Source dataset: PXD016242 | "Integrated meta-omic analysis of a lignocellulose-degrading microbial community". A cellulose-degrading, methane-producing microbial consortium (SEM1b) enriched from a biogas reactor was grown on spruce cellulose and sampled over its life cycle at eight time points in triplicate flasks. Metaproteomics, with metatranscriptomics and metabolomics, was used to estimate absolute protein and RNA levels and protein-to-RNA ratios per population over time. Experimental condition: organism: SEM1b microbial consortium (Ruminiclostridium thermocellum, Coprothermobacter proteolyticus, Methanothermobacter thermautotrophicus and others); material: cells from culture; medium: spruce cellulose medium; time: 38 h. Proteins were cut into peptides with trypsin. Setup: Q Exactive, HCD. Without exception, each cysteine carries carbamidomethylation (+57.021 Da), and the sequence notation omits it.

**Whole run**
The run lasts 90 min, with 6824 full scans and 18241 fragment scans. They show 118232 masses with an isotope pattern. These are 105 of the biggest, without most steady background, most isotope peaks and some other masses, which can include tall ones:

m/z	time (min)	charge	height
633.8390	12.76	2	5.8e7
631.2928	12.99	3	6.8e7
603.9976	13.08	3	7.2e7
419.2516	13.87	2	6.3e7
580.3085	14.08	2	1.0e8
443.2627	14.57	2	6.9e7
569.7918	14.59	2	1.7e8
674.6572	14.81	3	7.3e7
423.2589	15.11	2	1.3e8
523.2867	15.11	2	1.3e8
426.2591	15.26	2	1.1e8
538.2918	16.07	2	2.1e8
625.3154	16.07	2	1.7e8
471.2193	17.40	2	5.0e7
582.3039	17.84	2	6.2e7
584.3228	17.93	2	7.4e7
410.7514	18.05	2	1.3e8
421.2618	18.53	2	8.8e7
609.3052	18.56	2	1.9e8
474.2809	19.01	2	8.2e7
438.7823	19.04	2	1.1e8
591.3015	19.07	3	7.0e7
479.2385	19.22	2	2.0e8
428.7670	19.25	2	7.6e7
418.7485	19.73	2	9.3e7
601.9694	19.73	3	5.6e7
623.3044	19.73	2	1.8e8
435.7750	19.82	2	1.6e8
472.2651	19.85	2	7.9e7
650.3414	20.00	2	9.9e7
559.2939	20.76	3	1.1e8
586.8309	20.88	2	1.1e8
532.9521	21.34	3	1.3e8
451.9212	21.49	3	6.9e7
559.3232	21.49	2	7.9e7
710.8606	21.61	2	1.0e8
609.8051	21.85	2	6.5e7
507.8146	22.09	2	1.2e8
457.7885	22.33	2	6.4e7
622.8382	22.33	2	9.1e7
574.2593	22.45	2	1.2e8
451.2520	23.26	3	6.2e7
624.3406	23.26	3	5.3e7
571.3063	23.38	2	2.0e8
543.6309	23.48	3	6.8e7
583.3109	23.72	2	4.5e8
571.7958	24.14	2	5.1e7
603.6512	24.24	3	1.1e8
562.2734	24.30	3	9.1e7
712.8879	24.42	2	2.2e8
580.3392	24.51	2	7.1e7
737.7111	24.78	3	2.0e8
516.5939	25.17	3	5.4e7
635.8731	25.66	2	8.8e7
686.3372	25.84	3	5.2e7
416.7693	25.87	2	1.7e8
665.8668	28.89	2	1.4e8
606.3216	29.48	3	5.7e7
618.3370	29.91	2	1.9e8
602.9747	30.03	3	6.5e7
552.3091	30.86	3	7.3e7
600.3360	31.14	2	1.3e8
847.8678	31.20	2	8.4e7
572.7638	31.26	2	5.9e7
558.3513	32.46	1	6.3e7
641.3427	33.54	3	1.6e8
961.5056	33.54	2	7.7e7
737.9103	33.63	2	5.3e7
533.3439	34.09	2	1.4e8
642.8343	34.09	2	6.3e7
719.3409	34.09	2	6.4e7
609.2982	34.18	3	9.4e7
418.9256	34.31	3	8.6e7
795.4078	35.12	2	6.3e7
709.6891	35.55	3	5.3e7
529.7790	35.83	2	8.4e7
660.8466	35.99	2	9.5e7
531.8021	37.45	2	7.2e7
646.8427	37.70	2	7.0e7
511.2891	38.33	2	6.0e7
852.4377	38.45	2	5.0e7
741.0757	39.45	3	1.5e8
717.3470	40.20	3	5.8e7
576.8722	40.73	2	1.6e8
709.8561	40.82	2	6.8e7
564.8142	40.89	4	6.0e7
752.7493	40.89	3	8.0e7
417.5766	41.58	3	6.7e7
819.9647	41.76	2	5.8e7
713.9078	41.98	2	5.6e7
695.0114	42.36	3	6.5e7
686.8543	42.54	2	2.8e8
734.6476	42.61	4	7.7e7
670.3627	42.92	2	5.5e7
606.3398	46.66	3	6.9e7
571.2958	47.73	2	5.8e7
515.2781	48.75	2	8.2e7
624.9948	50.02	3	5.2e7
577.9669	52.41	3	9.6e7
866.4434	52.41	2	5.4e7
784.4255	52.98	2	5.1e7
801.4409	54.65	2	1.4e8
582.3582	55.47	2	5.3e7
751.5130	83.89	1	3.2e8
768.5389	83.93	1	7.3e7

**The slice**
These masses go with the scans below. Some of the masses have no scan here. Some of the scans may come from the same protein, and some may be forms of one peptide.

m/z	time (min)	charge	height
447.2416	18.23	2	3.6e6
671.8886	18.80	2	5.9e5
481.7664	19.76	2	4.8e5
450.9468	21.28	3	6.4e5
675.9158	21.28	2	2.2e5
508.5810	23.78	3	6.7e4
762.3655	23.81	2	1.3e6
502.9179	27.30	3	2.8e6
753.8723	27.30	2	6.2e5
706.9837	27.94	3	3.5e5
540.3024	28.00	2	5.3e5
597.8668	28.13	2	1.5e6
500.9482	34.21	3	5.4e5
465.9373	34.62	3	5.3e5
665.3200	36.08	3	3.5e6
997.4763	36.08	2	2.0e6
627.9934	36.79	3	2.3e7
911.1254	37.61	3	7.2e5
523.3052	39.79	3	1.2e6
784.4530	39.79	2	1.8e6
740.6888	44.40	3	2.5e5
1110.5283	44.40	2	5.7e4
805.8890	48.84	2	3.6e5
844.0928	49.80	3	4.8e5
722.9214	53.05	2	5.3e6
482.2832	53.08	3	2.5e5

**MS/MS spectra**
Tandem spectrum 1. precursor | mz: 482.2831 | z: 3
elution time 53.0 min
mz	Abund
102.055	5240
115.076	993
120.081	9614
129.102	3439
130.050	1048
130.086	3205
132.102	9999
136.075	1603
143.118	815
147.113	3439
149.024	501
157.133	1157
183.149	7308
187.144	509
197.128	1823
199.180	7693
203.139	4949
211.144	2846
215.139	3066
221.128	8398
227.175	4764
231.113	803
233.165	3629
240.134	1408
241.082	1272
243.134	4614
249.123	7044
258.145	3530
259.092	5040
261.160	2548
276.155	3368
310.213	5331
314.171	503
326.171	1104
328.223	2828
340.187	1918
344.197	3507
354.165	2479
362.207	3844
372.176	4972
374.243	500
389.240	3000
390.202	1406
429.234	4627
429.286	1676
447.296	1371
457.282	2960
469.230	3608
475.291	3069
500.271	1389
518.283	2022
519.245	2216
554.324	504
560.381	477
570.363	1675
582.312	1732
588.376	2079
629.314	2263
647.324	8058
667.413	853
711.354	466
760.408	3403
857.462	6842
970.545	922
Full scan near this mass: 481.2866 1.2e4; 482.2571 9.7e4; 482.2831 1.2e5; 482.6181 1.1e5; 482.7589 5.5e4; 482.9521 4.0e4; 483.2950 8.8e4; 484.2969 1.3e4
Likeliest peptide: no reliable match

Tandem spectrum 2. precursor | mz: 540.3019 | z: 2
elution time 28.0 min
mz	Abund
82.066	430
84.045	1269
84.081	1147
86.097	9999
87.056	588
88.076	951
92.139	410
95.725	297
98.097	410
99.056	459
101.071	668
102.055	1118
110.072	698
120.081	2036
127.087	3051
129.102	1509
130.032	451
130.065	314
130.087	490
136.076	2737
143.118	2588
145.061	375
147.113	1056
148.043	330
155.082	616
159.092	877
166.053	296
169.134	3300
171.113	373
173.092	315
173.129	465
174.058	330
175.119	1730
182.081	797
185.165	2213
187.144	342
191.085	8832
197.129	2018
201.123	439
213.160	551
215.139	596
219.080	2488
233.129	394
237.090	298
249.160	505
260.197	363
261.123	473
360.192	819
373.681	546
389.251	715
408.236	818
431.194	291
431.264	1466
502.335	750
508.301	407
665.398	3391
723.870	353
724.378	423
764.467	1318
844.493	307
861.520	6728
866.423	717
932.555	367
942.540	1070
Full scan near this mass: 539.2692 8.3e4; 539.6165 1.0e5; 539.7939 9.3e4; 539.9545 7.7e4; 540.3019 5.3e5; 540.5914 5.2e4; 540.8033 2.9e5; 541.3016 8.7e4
Likeliest peptide: M(+15.99)APVYLTLR (high, 99%)
Protein: UDP-N-acetylglucosamine 2-epimerase (non-hydrolyzing) (COPRO5265_0718, B5Y8G9, Coprothermobacter proteolyticus)
Peak assignments:
175.119: y1
389.251: y3
502.335: y4
665.398: y5
764.467: y6
861.520: y7
431.264: y7(2+)
932.555: y8
219.080: b2
844.493: y7-17
155.082: b2-64
191.085: a2
508.301: precursor-64(2+)
169.134: int. PV-28
187.144: int. LT-28
197.129: int. PV
215.139: int. LT
360.192: int. PVY
86.097: imm(L/I)
136.076: imm(Y)

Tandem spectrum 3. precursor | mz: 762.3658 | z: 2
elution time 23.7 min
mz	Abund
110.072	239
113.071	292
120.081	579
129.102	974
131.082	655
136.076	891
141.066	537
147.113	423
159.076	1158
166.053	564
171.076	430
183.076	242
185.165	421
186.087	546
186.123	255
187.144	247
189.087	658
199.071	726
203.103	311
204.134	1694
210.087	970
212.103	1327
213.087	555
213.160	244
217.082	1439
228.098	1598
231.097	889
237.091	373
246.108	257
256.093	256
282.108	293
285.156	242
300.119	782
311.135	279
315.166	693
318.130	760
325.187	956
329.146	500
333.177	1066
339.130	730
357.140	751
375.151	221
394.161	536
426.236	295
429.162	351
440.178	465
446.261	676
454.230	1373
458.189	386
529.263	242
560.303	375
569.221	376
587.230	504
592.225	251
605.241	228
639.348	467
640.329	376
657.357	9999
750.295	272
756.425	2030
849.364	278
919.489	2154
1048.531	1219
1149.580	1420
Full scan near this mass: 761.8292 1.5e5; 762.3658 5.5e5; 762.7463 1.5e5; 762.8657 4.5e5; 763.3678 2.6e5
Likeliest peptide: GTSETEYVPNLEGK (high, 99%)
Protein: Ig domain protein (Cthe_2348, A3DHX1, Acetivibrio thermocellus)
Peak assignments:
147.113: y1
204.134: y2
333.177: y3
446.261: y4
560.303: y5
657.357: y6
756.425: y7
919.489: y8
1048.531: y9
1149.580: y10
159.076: b2
246.108: b3
375.151: b4
605.241: b6
129.102: y1-18
186.123: y2-18
315.166: y3-18
639.348: y6-18
640.329: y6-17
141.066: b2-18
228.098: b3-18
357.140: b4-18
458.189: b5-18
587.230: b6-18
750.295: b7-18
849.364: b8-18
131.082: a2
171.076: int. TS-18
189.087: int. TS
199.071: int. SE-18
203.103: int. ET-28
212.103: int. PN
213.087: int. ET-18
217.082: int. SE
231.097: int. ET
300.119: int. TSE-18
318.130: int. TSE
325.187: int. PNL
394.161: int. TEY
454.230: int. PNLE
136.076: imm(Y)

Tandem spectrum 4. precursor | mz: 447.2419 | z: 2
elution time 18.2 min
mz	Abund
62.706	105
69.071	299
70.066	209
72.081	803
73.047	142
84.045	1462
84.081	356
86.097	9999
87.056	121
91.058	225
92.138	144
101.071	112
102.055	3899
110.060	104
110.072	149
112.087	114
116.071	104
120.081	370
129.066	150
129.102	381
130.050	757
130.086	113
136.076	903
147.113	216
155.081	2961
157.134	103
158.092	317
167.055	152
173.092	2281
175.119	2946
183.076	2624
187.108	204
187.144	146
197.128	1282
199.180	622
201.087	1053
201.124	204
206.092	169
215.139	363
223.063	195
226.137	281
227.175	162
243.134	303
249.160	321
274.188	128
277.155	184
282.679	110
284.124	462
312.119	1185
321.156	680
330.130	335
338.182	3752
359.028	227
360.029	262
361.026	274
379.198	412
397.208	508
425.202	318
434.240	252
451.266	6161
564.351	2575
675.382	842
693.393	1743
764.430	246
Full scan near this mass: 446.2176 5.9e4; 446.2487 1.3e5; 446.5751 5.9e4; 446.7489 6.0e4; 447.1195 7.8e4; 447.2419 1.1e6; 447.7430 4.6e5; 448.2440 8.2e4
Likeliest peptide: EAEILYR (high, 99%)
Protein: Ig domain protein (Cthe_2348, A3DHX1, Acetivibrio thermocellus)
Peak assignments:
175.119: y1
338.182: y2
451.266: y3
564.351: y4
282.679: y4(2+)
693.393: y5
764.430: y6
201.087: b2
330.130: b3
158.092: y1-17
321.156: y2-17
434.240: y3-17
675.382: y5-18
183.076: b2-18
312.119: b3-18
425.202: b4-18
102.055: a1
173.092: a2
199.180: int. IL-28
215.139: int. EI-28
227.175: int. IL
243.134: int. EI
249.160: int. LY-28
277.155: int. LY
84.045: imm(E-18)
86.097: imm(L/I)
112.087: imm(R-17)
136.076: imm(Y)

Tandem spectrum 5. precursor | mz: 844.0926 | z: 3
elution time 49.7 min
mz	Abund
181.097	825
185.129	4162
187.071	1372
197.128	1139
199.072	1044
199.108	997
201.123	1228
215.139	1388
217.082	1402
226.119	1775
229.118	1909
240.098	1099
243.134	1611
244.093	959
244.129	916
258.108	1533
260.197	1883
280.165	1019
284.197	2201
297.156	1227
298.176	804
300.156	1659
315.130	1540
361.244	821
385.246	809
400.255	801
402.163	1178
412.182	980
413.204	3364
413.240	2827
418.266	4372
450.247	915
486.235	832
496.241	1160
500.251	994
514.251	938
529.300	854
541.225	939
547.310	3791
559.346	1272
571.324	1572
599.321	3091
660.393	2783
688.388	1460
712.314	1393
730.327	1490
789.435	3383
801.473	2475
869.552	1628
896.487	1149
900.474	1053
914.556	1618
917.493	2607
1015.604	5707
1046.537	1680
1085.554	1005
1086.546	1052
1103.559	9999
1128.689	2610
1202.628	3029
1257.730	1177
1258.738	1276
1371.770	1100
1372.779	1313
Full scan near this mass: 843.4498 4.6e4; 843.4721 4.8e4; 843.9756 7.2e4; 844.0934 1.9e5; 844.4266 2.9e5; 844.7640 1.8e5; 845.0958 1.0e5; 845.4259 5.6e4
Likeliest peptide: LAVEWPTVDTSEVGEQEIEGTIK (high, 99%)
Protein: Ig domain protein (Cthe_2348, A3DHX1, Acetivibrio thermocellus)
Peak assignments:
260.197: y2
361.244: y3
418.266: y4
547.310: y5
660.393: y6
789.435: y7
917.493: y8
1046.537: y9
1103.559: y10
1202.628: y11
185.129: b2
284.197: b3
413.240: b4
599.321: b5
896.487: b8
400.255: y4-18
201.123: y4-17(2+)
529.300: y5-18
900.474: y8-17
450.247: y8-18(2+)
1085.554: y10-18
385.246: a4
571.324: a5
181.097: int. PT-18
187.071: int. GE
197.128: int. TI-18
199.072: int. DT-18
199.108: int. PT
215.139: int. TI
217.082: int. DT
229.118: int. VE
240.098: int. EQ-18
243.134: int. EI
258.108: int. EQ
280.165: int. PTV-18
298.176: int. PTV
300.156: int. AVE
315.130: int. GEQ
413.204: int. PTVD
486.235: int. AVEW
514.251: int. PTVDT

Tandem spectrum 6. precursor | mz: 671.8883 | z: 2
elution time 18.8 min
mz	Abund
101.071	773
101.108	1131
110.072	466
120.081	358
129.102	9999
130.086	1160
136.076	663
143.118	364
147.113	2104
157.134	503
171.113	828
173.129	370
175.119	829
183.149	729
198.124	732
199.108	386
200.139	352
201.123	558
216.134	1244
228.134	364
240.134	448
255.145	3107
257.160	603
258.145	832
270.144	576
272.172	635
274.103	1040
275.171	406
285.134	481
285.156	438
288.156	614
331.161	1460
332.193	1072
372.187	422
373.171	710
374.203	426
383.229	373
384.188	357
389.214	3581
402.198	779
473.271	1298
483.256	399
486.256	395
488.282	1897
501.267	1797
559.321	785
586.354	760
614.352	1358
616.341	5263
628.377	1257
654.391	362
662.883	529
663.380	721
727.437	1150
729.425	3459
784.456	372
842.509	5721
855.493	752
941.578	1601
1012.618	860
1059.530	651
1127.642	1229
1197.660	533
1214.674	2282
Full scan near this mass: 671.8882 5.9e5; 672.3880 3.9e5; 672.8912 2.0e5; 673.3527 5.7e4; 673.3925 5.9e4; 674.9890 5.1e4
Likeliest peptide: GEKSIIVGLNGAGK (medium, 65%)
Peak assignments:
147.113: y1
275.171: y3
332.193: y4
559.321: y6
616.341: y7
941.578: y10
402.198: b4
727.437: b7
784.456: b8
129.102: y1-18
130.086: y1-17
257.160: y3-18
258.145: y3-17
384.188: b4-18
374.203: a4
662.883: precursor-18(2+)
663.380: precursor-17(2+)
285.156: int. GLN
101.108: imm(K)

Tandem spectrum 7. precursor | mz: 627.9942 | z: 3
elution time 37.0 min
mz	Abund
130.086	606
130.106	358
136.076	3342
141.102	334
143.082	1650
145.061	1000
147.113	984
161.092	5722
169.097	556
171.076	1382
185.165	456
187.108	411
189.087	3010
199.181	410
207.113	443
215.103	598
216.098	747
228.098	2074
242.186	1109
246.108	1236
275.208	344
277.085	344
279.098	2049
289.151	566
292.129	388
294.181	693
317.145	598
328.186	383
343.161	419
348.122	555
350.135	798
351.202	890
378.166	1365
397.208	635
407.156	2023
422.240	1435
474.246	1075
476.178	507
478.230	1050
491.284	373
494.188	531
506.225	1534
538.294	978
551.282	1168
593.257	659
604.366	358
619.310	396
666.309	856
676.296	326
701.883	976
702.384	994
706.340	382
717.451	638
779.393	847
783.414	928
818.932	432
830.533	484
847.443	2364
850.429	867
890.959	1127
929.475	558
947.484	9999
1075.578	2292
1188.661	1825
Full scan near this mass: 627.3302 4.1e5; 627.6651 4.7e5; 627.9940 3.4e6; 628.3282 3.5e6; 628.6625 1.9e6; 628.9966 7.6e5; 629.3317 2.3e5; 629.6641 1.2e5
Likeliest peptide: M(+15.99)EAVIDDPYILITDKK via the M+2 peak (low, 40%); M(+15.99)EAVLDDPYILITDKK via the M+2 peak (low, 40%)
The sequence fits with Ile and with Leu.
Protein: Chaperonin GroEL (groL, L7VM58, Thermoclostridium stercorarium), if the peptide is right
Peak assignments under the best match:
147.113: y1
275.208: y2
491.284: y4
604.366: y5
717.451: y6
830.533: y7
277.085: b2
348.122: b3
130.086: y1-17
187.108: y3-17(2+)
1188.661: y10-17
136.076: imm(Y)

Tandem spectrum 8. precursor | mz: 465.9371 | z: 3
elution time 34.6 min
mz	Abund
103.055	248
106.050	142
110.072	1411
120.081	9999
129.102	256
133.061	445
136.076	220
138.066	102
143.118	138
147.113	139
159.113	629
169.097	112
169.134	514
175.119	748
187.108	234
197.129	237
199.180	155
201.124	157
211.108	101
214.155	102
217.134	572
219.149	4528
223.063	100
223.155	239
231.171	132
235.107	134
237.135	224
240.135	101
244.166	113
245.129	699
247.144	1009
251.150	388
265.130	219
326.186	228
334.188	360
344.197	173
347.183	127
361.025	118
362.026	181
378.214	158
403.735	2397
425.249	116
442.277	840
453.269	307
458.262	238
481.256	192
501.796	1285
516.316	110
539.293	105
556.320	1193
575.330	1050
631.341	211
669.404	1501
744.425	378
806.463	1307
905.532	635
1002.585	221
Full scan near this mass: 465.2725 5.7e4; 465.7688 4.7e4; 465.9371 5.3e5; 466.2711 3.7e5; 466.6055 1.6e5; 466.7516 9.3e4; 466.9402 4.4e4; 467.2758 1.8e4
Likeliest peptide: FVFPVHLNPAVR (high, 99%)
Protein: UDP-N-acetylglucosamine 2-epimerase (non-hydrolyzing) (COPRO5265_0718, B5Y8G9, Coprothermobacter proteolyticus)
Peak assignments:
175.119: y1
442.277: y4
556.320: y5
669.404: y6
806.463: y7
403.735: y7(2+)
905.532: y8
453.269: y8(2+)
1002.585: y9
501.796: y9(2+)
575.330: y10(2+)
247.144: b2
425.249: y4-17
539.293: y5-17
219.149: a2
169.097: int. PA
169.134: int. PV-28
197.129: int. PV
217.134: int. FP-28
223.155: int. HL-28
237.135: int. VH
245.129: int. FP
251.150: int. HL
334.188: int. PVH
344.197: int. VFP
481.256: int. FPVH
110.072: imm(H)
120.081: imm(F)

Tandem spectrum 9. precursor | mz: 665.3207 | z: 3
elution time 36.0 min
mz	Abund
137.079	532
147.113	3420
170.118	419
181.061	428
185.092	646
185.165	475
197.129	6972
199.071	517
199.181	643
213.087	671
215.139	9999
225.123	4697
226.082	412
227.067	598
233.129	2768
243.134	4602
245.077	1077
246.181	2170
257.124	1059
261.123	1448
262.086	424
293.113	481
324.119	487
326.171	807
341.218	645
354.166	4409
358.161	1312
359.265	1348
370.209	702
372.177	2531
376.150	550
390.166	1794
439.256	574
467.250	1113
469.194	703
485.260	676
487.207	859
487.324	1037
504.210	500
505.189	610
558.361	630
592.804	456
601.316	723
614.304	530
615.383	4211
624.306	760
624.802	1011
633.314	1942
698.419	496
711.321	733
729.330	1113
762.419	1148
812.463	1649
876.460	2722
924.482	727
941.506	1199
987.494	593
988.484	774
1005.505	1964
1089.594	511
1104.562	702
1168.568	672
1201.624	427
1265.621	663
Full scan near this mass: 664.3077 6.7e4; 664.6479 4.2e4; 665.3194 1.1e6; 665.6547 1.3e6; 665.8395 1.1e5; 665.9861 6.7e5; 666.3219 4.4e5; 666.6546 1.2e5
Likeliest peptide: EIELEDPYENM(+15.99)GAQLVK (high, 99%)
Protein: Chaperonin GroEL (groL, L7VM58, Thermoclostridium stercorarium)
Peak assignments:
147.113: y1
246.181: y2
359.265: y3
487.324: y4
558.361: y5
615.383: y6
762.419: y7
876.460: y8
1005.505: y9
1168.568: y10
1265.621: y11
633.314: y11(2+)
243.134: b2
372.177: b3
485.260: b4
614.304: b5
729.330: b6
698.419: y7-64
812.463: y8-64
941.506: y9-64
987.494: y9-18
988.484: y9-17
1104.562: y10-64
1201.624: y11-64
601.316: y11-64(2+)
624.306: y11-18(2+)
624.802: y11-17(2+)
225.123: b2-18
354.166: b3-18
467.250: b4-18
711.321: b6-18
215.139: a2
185.092: int. DP-28
213.087: int. DP
227.067: int. ED-18
233.129: int. PY-28
245.077: int. ED
257.124: int. GAQ
261.123: int. PY
262.086: int. NM(+15.99)
293.113: int. YE
341.218: int. QLV
358.161: int. LED
370.209: int. GAQL
376.150: int. DPY
390.166: int. PYE
487.207: int. ELED
504.210: int. PYEN

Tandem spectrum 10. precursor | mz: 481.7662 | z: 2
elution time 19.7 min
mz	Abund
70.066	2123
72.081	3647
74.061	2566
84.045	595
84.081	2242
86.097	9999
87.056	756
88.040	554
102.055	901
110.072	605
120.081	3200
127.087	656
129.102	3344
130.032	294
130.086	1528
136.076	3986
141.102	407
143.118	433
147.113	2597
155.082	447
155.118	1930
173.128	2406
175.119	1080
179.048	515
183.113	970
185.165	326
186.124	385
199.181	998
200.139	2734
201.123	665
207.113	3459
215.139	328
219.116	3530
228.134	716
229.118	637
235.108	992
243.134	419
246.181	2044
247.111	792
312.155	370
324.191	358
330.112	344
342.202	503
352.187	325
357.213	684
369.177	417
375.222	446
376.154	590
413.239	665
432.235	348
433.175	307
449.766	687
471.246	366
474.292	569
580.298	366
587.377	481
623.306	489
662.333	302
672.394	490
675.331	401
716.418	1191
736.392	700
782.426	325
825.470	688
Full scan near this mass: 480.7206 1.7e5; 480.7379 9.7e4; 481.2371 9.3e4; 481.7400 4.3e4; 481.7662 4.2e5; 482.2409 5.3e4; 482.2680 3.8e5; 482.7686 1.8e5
Likeliest peptide: M(+15.99)VEIVEVK (high, 99%)
Protein: N-acetyltransferase domain-containing protein (Cst_c13210, L7VNG9, Thermoclostridium stercorarium)
Peak assignments:
147.113: y1
246.181: y2
375.222: y3
474.292: y4
587.377: y5
716.418: y6
247.111: b2
376.154: b3
129.102: y1-18
130.086: y1-17
357.213: y3-18
183.113: b2-64
312.155: b3-64
219.116: a2
449.766: precursor-64(2+)
324.191: int. VEI-18
342.202: int. VEI
471.246: int. EIVE
72.081: imm(V)
84.045: imm(E-18)
84.081: imm(K-17)
86.097: imm(L/I)
102.055: imm(E)

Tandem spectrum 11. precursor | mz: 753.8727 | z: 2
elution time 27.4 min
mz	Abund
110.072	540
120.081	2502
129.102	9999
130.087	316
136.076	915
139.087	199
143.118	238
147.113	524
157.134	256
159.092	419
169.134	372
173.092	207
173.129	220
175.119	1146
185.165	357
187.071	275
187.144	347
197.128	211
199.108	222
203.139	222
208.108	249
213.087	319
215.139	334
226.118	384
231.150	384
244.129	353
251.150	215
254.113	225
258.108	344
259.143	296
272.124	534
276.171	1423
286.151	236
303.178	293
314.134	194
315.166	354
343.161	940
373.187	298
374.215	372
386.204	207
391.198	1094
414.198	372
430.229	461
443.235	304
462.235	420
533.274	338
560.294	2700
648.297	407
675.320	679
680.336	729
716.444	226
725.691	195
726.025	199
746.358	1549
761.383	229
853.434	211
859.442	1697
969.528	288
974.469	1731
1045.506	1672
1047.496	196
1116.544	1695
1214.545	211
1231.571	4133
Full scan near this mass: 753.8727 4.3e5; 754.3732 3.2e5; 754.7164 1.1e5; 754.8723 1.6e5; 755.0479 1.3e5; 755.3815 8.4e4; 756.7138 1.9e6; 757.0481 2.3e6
Likeliest peptide: FKDAADIADWAQR (high, 99%)
Protein: Ig domain protein (Cthe_2348, A3DHX1, Acetivibrio thermocellus)
Peak assignments:
175.119: y1
303.178: y2
374.215: y3
560.294: y4
675.320: y5
746.358: y6
859.442: y7
430.229: y7(2+)
974.469: y8
1045.506: y9
1116.544: y10
1231.571: y11
680.336: y12(2+)
276.171: b2
391.198: b3
462.235: b4
533.274: b5
648.297: b6
761.383: b7
286.151: y2-17
1214.545: y11-17
259.143: b2-17
373.187: b3-18
187.071: int. DA
244.129: int. KD
258.108: int. DAA
315.166: int. KDA
386.204: int. KDAA
120.081: imm(F)
159.092: imm(W)

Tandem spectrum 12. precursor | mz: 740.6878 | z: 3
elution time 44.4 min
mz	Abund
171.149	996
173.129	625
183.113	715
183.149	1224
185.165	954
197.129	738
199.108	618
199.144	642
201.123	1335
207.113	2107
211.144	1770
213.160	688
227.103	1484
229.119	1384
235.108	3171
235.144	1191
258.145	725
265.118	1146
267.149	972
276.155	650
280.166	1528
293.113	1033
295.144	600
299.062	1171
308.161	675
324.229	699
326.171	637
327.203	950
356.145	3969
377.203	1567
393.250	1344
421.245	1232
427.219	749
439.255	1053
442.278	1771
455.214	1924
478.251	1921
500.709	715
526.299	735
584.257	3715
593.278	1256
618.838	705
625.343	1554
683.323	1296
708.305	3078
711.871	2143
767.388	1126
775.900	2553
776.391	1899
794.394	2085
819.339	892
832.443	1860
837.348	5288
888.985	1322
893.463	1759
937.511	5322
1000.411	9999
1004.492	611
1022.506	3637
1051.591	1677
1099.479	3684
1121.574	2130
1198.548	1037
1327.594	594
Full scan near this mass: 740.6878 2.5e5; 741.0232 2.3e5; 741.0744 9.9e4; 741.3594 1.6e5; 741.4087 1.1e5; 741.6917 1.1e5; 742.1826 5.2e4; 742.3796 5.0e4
Likeliest peptide: EPVLPEEVEVVYEDDTTEK (high, 99%)
Protein: Ig domain protein (Cthe_2348, A3DHX1, Acetivibrio thermocellus)
Peak assignments:
276.155: y2
377.203: y3
478.251: y4
593.278: y5
708.305: y6
837.348: y7
1000.411: y8
500.709: y8(2+)
1099.479: y9
1198.548: y10
1327.594: y11
227.103: b2
326.171: b3
439.255: b4
794.394: b7
893.463: b8
1022.506: b9
1121.574: b10
258.145: y2-18
819.339: y7-18
308.161: b3-18
421.245: b4-18
1004.492: b9-18
199.108: a2
171.149: int. VV-28
183.149: int. LP-28
185.165: int. VL-28
197.129: int. PV
199.144: int. VV
201.123: int. EV-28
211.144: int. LP
213.160: int. VL
229.119: int. EV
265.118: int. YE-28
293.113: int. YE
356.145: int. PEE
455.214: int. PEEV
584.257: int. PEEVE
683.323: int. PEEVEV

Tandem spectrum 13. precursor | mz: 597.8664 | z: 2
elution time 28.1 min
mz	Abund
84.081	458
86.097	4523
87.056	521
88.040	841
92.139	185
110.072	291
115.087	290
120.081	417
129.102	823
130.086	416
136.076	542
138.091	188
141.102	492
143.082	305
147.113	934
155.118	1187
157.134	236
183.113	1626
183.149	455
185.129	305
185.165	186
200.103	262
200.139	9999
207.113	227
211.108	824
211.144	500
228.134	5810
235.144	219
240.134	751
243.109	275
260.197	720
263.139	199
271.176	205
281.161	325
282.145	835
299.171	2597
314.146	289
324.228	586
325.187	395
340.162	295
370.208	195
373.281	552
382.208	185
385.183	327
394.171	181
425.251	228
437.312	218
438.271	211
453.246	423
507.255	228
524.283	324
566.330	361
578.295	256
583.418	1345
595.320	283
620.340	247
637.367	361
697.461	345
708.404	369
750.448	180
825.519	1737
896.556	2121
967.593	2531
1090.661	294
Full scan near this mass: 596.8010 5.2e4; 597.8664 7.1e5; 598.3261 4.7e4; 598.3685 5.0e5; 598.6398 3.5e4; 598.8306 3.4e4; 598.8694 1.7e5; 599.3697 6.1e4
Likeliest peptide: NLAAGANPIILK (high, 99%)
Protein: Chaperonin GroEL (groL, L7VM58, Thermoclostridium stercorarium)
Peak assignments:
147.113: y1
260.197: y2
373.281: y3
583.418: y5
697.461: y6
825.519: y8
896.556: y9
967.593: y10
228.134: b2
299.171: b3
370.208: b4
129.102: y1-18
130.086: y1-17
211.108: b2-17
281.161: b3-18
282.145: b3-17
87.056: a1
200.139: a2
271.176: a3
115.087: int. AA-28
143.082: int. AA
157.134: int. LA-28
183.149: int. PI-28
185.129: int. LA
200.103: int. AAG
211.144: int. PI
243.109: int. GAN
314.146: int. AGAN
324.228: int. PII
325.187: int. NPI
340.162: int. GANP
437.312: int. PIIL
438.271: int. NPII
84.081: imm(K-17)
86.097: imm(L/I)

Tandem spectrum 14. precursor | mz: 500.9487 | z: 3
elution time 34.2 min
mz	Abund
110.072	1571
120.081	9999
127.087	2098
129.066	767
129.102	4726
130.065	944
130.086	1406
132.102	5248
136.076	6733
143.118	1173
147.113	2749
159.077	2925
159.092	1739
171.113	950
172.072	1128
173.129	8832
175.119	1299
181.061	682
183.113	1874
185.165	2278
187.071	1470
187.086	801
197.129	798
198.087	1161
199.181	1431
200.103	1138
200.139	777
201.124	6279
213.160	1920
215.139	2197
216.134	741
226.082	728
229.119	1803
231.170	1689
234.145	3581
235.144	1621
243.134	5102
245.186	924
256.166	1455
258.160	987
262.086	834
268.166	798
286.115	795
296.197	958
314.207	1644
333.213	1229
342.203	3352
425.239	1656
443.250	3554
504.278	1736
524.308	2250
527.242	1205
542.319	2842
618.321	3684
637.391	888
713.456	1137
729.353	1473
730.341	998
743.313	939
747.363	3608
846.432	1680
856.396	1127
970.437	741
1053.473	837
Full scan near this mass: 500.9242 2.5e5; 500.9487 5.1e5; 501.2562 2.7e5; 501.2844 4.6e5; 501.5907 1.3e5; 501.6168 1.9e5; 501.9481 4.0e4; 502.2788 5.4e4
Likeliest peptide: TVIEVLVENGNVSK (high, 99%)
Protein: Ig domain protein (Cthe_2348, A3DHX1, Acetivibrio thermocellus)
Peak assignments:
147.113: y1
234.145: y2
333.213: y3
504.278: y5
618.321: y6
747.363: y7
846.432: y8
201.124: b2
314.207: b3
443.250: b4
542.319: b5
129.102: y1-18
130.086: y1-17
216.134: y2-18
729.353: y7-18
730.341: y7-17
183.113: b2-18
296.197: b3-18
425.239: b4-18
524.308: b5-18
637.391: b6-18
173.129: a2
286.115: int. NGN
342.203: int. VIE

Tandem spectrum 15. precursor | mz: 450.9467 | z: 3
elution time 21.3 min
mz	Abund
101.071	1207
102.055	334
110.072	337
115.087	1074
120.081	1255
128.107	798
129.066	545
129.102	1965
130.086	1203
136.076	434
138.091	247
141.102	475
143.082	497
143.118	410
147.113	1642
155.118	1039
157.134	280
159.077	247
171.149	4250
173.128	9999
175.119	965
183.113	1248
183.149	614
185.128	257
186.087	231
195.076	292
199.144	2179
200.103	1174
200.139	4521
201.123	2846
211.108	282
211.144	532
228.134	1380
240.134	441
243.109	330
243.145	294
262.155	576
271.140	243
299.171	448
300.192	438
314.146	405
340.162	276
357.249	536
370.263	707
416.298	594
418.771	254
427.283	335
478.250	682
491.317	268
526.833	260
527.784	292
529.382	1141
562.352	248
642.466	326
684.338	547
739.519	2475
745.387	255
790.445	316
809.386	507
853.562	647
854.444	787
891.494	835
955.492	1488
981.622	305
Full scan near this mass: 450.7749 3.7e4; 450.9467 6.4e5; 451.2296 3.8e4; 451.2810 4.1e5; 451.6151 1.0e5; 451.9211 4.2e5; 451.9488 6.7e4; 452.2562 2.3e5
Against scan 13, the neutral mass is about 156.10 Da heavier. Shared peaks include that scan's b2 and b3. Shifted by that mass: scan 13's y2 to 416.298 (y3 here), y3 to 529.382 (y4 here), y5 to 739.519 (y6 here), y6 to 853.562 (y7 here), y8 to 981.622 (y9 here).
Likeliest peptide: NLAAGANPIILKR (high, 99%)
Protein: Chaperonin GroEL (groL, L7VM58, Thermoclostridium stercorarium)
Peak assignments:
175.119: y1
416.298: y3
529.382: y4
642.466: y5
739.519: y6
370.263: y6(2+)
853.562: y7
427.283: y7(2+)
981.622: y9
491.317: y9(2+)
526.833: y10(2+)
562.352: y11(2+)
228.134: b2
299.171: b3
418.771: y7-17(2+)
211.108: b2-17
200.139: a2
200.103: int. AAG
243.109: int. GAN
271.140: int. AAGA
314.146: int. AGAN
340.162: int. GANP

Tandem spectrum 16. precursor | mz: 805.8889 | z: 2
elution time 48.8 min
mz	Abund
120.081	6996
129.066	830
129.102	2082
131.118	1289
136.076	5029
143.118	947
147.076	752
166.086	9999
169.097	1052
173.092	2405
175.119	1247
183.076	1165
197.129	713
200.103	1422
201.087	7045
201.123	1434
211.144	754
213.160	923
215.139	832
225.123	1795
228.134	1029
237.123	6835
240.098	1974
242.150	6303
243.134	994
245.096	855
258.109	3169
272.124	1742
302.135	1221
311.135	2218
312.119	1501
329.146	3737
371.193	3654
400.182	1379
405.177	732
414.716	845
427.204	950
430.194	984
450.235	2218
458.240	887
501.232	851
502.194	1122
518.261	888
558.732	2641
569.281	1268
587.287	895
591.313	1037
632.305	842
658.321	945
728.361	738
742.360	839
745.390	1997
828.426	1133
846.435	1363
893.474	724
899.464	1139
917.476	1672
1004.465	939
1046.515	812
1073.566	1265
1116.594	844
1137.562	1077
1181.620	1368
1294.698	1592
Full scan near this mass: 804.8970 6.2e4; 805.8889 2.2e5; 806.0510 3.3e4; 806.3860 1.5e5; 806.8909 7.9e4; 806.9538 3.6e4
Likeliest peptide: LQEFGGLTAEQAEAF (high, 99%)
Protein: Ig domain protein (Cthe_2348, A3DHX1, Acetivibrio thermocellus)
Peak assignments:
166.086: y1
237.123: y2
242.150: b2
371.193: b3
518.261: b4
632.305: b6
745.390: b7
846.435: b8
917.476: b9
1046.515: b10
225.123: b2-17
501.232: b4-17
728.361: b7-17
828.426: b8-18
899.464: b9-18
228.134: int. GGL
272.124: int. AEA
302.135: int. TAE
311.135: int. AEQ-18
329.146: int. AEQ
400.182: int. AEQA
405.177: int. QEF
430.194: int. TAEQ
120.081: imm(F)

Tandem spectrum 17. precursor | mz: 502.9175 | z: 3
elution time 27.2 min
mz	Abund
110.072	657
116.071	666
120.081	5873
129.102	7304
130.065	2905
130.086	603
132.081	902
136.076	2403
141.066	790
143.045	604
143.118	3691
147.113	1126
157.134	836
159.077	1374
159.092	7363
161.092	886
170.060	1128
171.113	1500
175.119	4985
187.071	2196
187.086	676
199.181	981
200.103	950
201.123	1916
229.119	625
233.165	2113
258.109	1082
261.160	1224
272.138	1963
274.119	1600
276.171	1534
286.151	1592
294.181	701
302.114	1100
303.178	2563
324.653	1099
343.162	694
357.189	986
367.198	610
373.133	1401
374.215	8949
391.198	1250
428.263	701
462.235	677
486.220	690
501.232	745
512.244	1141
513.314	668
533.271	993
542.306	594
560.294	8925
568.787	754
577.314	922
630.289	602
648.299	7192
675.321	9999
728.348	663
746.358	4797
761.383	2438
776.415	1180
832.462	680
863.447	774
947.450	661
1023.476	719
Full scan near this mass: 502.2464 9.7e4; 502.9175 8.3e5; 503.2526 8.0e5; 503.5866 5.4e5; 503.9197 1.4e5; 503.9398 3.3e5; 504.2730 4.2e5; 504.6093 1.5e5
The same neutral mass as scan 11, at another charge and at about the same time. Shared peaks include scan 11's b6, b7, y1, y2, y3, y4, y5 and y6.
Likeliest peptide: FKDAADIADWAQR (high, 99%)
Protein: Ig domain protein (Cthe_2348, A3DHX1, Acetivibrio thermocellus)
Peak assignments:
175.119: y1
303.178: y2
374.215: y3
560.294: y4
675.321: y5
746.358: y6
276.171: b2
391.198: b3
462.235: b4
533.271: b5
648.299: b6
324.653: b6(2+)
761.383: b7
947.450: b9
286.151: y2-17
357.189: y3-17
272.138: y4-17(2+)
728.348: y6-18
630.289: b6-18
159.077: int. DA-28
187.071: int. DA
200.103: int. AQ
201.123: int. DI-28
229.119: int. DI
258.109: int. DAA
274.119: int. DW-28
302.114: int. DW
373.133: int. DAAD
120.081: imm(F)
159.092: imm(W)

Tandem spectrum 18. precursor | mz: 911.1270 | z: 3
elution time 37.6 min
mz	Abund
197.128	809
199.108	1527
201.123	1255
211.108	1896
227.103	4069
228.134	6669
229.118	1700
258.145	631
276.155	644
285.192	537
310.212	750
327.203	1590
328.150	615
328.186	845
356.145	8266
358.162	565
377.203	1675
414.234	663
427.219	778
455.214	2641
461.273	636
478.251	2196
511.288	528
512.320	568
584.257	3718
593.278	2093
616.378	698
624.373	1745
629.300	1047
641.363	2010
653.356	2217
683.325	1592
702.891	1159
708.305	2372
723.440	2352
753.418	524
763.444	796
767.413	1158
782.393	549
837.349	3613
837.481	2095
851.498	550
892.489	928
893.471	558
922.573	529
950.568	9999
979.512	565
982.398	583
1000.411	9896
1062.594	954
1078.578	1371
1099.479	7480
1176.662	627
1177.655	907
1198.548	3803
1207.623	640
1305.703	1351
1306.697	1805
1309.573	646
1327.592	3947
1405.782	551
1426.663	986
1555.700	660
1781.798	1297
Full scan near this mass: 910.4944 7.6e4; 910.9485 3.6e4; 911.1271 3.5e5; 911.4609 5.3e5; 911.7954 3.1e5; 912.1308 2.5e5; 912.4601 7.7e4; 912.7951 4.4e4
Compared with scan 12, the neutral mass is about 511.32 Da heavier. Recurring here: scan 12's y4, y5, y6, y7, y8, y9, y10 and y11. Shifted by that mass: that scan's b3 to 837.481 (b8 here), b4 to 950.568 (b9 here), b7 to 1305.703 (b12 here).
Likeliest peptide: VQVGKEPVLPEEVEVVYEDDTTEK (high, 99%)
Protein: Ig domain protein (Cthe_2348, A3DHX1, Acetivibrio thermocellus)
Peak assignments:
276.155: y2
377.203: y3
478.251: y4
593.278: y5
708.305: y6
837.349: y7
1000.411: y8
1099.479: y9
1198.548: y10
1327.592: y11
1426.663: y12
1555.700: y13
1781.798: y15
228.134: b2
327.203: b3
512.320: b5
641.363: b6
837.481: b8
950.568: b9
1176.662: b11
1305.703: b12
653.356: b12(2+)
702.891: b13(2+)
767.413: b14(2+)
258.145: y2-18
982.398: y8-18
1309.573: y11-18
211.108: b2-17
922.573: a9
197.128: int. PV
199.108: int. EP-28
201.123: int. EV-28
227.103: int. EP
229.118: int. EV
285.192: int. VGK
310.212: int. PVL
328.186: int. VEV
356.145: int. PEE
358.162: int. EEV
414.234: int. VGKE
455.214: int. PEEV
584.257: int. PEEVE
683.325: int. PEEVEV
1177.655: b11 isotope
1306.697: b12 isotope

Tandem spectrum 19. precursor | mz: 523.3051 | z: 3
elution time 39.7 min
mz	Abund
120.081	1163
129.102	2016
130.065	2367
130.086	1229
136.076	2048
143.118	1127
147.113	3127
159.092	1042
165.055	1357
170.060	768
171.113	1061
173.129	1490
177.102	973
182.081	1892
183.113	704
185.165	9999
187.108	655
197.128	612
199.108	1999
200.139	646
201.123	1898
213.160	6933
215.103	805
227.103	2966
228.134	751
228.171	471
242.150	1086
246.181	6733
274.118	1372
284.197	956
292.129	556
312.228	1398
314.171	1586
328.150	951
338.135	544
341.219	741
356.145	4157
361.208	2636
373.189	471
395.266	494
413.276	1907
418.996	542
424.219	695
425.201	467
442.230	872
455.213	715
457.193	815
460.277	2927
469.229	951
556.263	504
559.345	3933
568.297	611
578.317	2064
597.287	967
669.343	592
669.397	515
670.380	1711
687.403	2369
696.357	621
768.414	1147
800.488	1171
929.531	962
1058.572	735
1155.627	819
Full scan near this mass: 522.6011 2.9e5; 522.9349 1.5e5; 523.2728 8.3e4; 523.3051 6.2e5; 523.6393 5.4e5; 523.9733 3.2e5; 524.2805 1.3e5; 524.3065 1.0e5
Likeliest peptide: VIVTPEELQVVDVK (high, 99%)
Protein: Ig domain protein (Cthe_2348, A3DHX1, Acetivibrio thermocellus)
Peak assignments:
147.113: y1
246.181: y2
361.208: y3
460.277: y4
559.345: y5
687.403: y6
800.488: y7
929.531: y8
1058.572: y9
1155.627: y10
578.317: y10(2+)
213.160: b2
312.228: b3
413.276: b4
768.414: b7
129.102: y1-18
130.086: y1-17
228.171: y2-18
669.397: y6-18
670.380: y6-17
395.266: b4-18
185.165: a2
171.113: int. TP-28
173.129: int. VT-28
183.113: int. VT-18
187.108: int. VD-28
199.108: int. TP
200.139: int. QV-28
201.123: int. VT
215.103: int. VD
227.103: int. PE
228.134: int. QV
242.150: int. LQ
314.171: int. VVD
328.150: int. TPE
338.135: int. PEE-18
341.219: int. LQV
356.145: int. PEE
442.230: int. QVVD
457.193: int. TPEE
469.229: int. PEEL
597.287: int. PEELQ
696.357: int. PEELQV

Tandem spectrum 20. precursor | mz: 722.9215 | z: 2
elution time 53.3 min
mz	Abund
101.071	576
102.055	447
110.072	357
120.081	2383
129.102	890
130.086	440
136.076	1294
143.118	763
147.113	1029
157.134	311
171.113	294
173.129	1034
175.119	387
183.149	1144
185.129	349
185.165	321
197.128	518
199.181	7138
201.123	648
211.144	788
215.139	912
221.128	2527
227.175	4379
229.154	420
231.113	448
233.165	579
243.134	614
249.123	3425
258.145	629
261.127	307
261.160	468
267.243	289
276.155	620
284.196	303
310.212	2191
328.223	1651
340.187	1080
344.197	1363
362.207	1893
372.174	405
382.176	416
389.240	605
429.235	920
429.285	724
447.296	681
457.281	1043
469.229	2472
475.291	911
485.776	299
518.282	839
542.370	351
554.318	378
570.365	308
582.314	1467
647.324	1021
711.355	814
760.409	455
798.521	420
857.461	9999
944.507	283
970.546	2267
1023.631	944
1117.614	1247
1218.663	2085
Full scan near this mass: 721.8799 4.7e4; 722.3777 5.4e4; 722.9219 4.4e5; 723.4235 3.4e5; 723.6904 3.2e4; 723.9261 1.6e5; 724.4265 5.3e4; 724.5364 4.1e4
Likeliest peptide: no peptide assigned

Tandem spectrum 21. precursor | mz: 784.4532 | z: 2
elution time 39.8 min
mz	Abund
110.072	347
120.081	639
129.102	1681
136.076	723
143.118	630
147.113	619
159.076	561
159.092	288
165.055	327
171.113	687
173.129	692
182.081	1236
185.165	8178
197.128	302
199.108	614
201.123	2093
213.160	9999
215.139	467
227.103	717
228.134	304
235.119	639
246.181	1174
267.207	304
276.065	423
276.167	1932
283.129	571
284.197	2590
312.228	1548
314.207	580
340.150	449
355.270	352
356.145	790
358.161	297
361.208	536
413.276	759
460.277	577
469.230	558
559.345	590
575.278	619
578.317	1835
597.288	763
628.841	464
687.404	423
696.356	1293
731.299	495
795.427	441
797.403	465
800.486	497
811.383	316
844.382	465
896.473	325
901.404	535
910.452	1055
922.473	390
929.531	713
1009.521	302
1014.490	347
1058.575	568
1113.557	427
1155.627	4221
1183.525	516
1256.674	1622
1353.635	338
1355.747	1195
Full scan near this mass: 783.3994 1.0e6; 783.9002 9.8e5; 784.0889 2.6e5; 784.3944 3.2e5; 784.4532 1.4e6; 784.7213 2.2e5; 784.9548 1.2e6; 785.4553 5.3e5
The same neutral mass as scan 19, in a different charge state and at about the same time. The peaks in common include scan 19's y4, y5, y6, y7, y8, y9, y10 and y10(2+).
Likeliest peptide: VIVTPEELQVVDVK (high, 99%)
Protein: Ig domain protein (Cthe_2348, A3DHX1, Acetivibrio thermocellus)
Peak assignments:
147.113: y1
246.181: y2
361.208: y3
460.277: y4
559.345: y5
687.404: y6
800.486: y7
929.531: y8
1058.575: y9
1155.627: y10
578.317: y10(2+)
1256.674: y11
628.841: y11(2+)
1355.747: y12
213.160: b2
312.228: b3
413.276: b4
129.102: y1-18
185.165: a2
171.113: int. TP-28
173.129: int. VT-28
199.108: int. TP
201.123: int. VT
227.103: int. PE
228.134: int. QV
314.207: int. IVT
356.145: int. PEE
469.230: int. PEEL
597.288: int. PEELQ
696.356: int. PEELQV

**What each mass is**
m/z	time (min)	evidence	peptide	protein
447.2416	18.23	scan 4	EAEILYR	Ig domain protein (A3DHX1)
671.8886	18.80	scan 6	GEKSIIVGLNGAGK (uncertain)	-
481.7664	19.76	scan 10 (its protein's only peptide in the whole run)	M(+15.99)VEIVEVK	N-acetyltransferase domain-containing protein (L7VNG9) (rests on one peptide)
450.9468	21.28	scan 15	NLAAGANPIILKR	groL
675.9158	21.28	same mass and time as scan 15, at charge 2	NLAAGANPIILKR	groL
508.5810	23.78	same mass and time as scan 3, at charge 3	GTSETEYVPNLEGK	Ig domain protein (A3DHX1)
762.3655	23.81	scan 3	GTSETEYVPNLEGK	Ig domain protein (A3DHX1)
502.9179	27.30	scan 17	FKDAADIADWAQR	Ig domain protein (A3DHX1)
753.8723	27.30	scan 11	FKDAADIADWAQR	Ig domain protein (A3DHX1)
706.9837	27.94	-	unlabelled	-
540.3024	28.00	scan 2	M(+15.99)APVYLTLR	UDP-N-acetylglucosamine 2-epimerase (non-hydrolyzing) (B5Y8G9)
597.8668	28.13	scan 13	NLAAGANPIILK	groL
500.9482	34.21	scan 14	TVIEVLVENGNVSK	Ig domain protein (A3DHX1)
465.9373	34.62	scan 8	FVFPVHLNPAVR	UDP-N-acetylglucosamine 2-epimerase (non-hydrolyzing) (B5Y8G9)
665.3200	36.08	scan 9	EIELEDPYENM(+15.99)GAQLVK	groL
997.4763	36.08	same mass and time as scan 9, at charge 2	EIELEDPYENM(+15.99)GAQLVK	groL
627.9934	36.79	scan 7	M(+15.99)EAVIDDPYILITDKK via the M+2 peak (only a guess)	groL, if the peptide is right
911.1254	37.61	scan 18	VQVGKEPVLPEEVEVVYEDDTTEK	Ig domain protein (A3DHX1)
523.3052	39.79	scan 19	VIVTPEELQVVDVK	Ig domain protein (A3DHX1)
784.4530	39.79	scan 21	VIVTPEELQVVDVK	Ig domain protein (A3DHX1)
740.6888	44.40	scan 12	EPVLPEEVEVVYEDDTTEK	Ig domain protein (A3DHX1)
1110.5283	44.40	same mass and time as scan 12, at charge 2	EPVLPEEVEVVYEDDTTEK	Ig domain protein (A3DHX1)
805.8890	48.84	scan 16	LQEFGGLTAEQAEAF	Ig domain protein (A3DHX1)
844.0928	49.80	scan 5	LAVEWPTVDTSEVGEQEIEGTIK	Ig domain protein (A3DHX1)
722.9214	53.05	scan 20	unlabelled	-
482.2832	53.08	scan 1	unlabelled	-

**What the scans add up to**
- Scans 2 and 8: 2 peptides of UDP-N-acetylglucosamine 2-epimerase (non-hydrolyzing) (COPRO5265_0718, B5Y8G9, Coprothermobacter proteolyticus). These scans cover residues 21-29 and 231-242 of its 376 residues.
- Scans 3, 4, 5, 11, 12, 14, 16, 17, 18, 19 and 21: 9 peptides of Ig domain protein (Cthe_2348, A3DHX1, Acetivibrio thermocellus). These scans cover residues 34-40, 46-59, 95-107, 160-174, 203-216, 240-286 and 302-315 of its 1036 residues.
- Scans 9, 13 and 15: 3 peptides of Chaperonin GroEL (groL, L7VM58, Thermoclostridium stercorarium). These scans cover residues 58-74 and 105-117 of its 536 residues. Scan 7 may belong here too.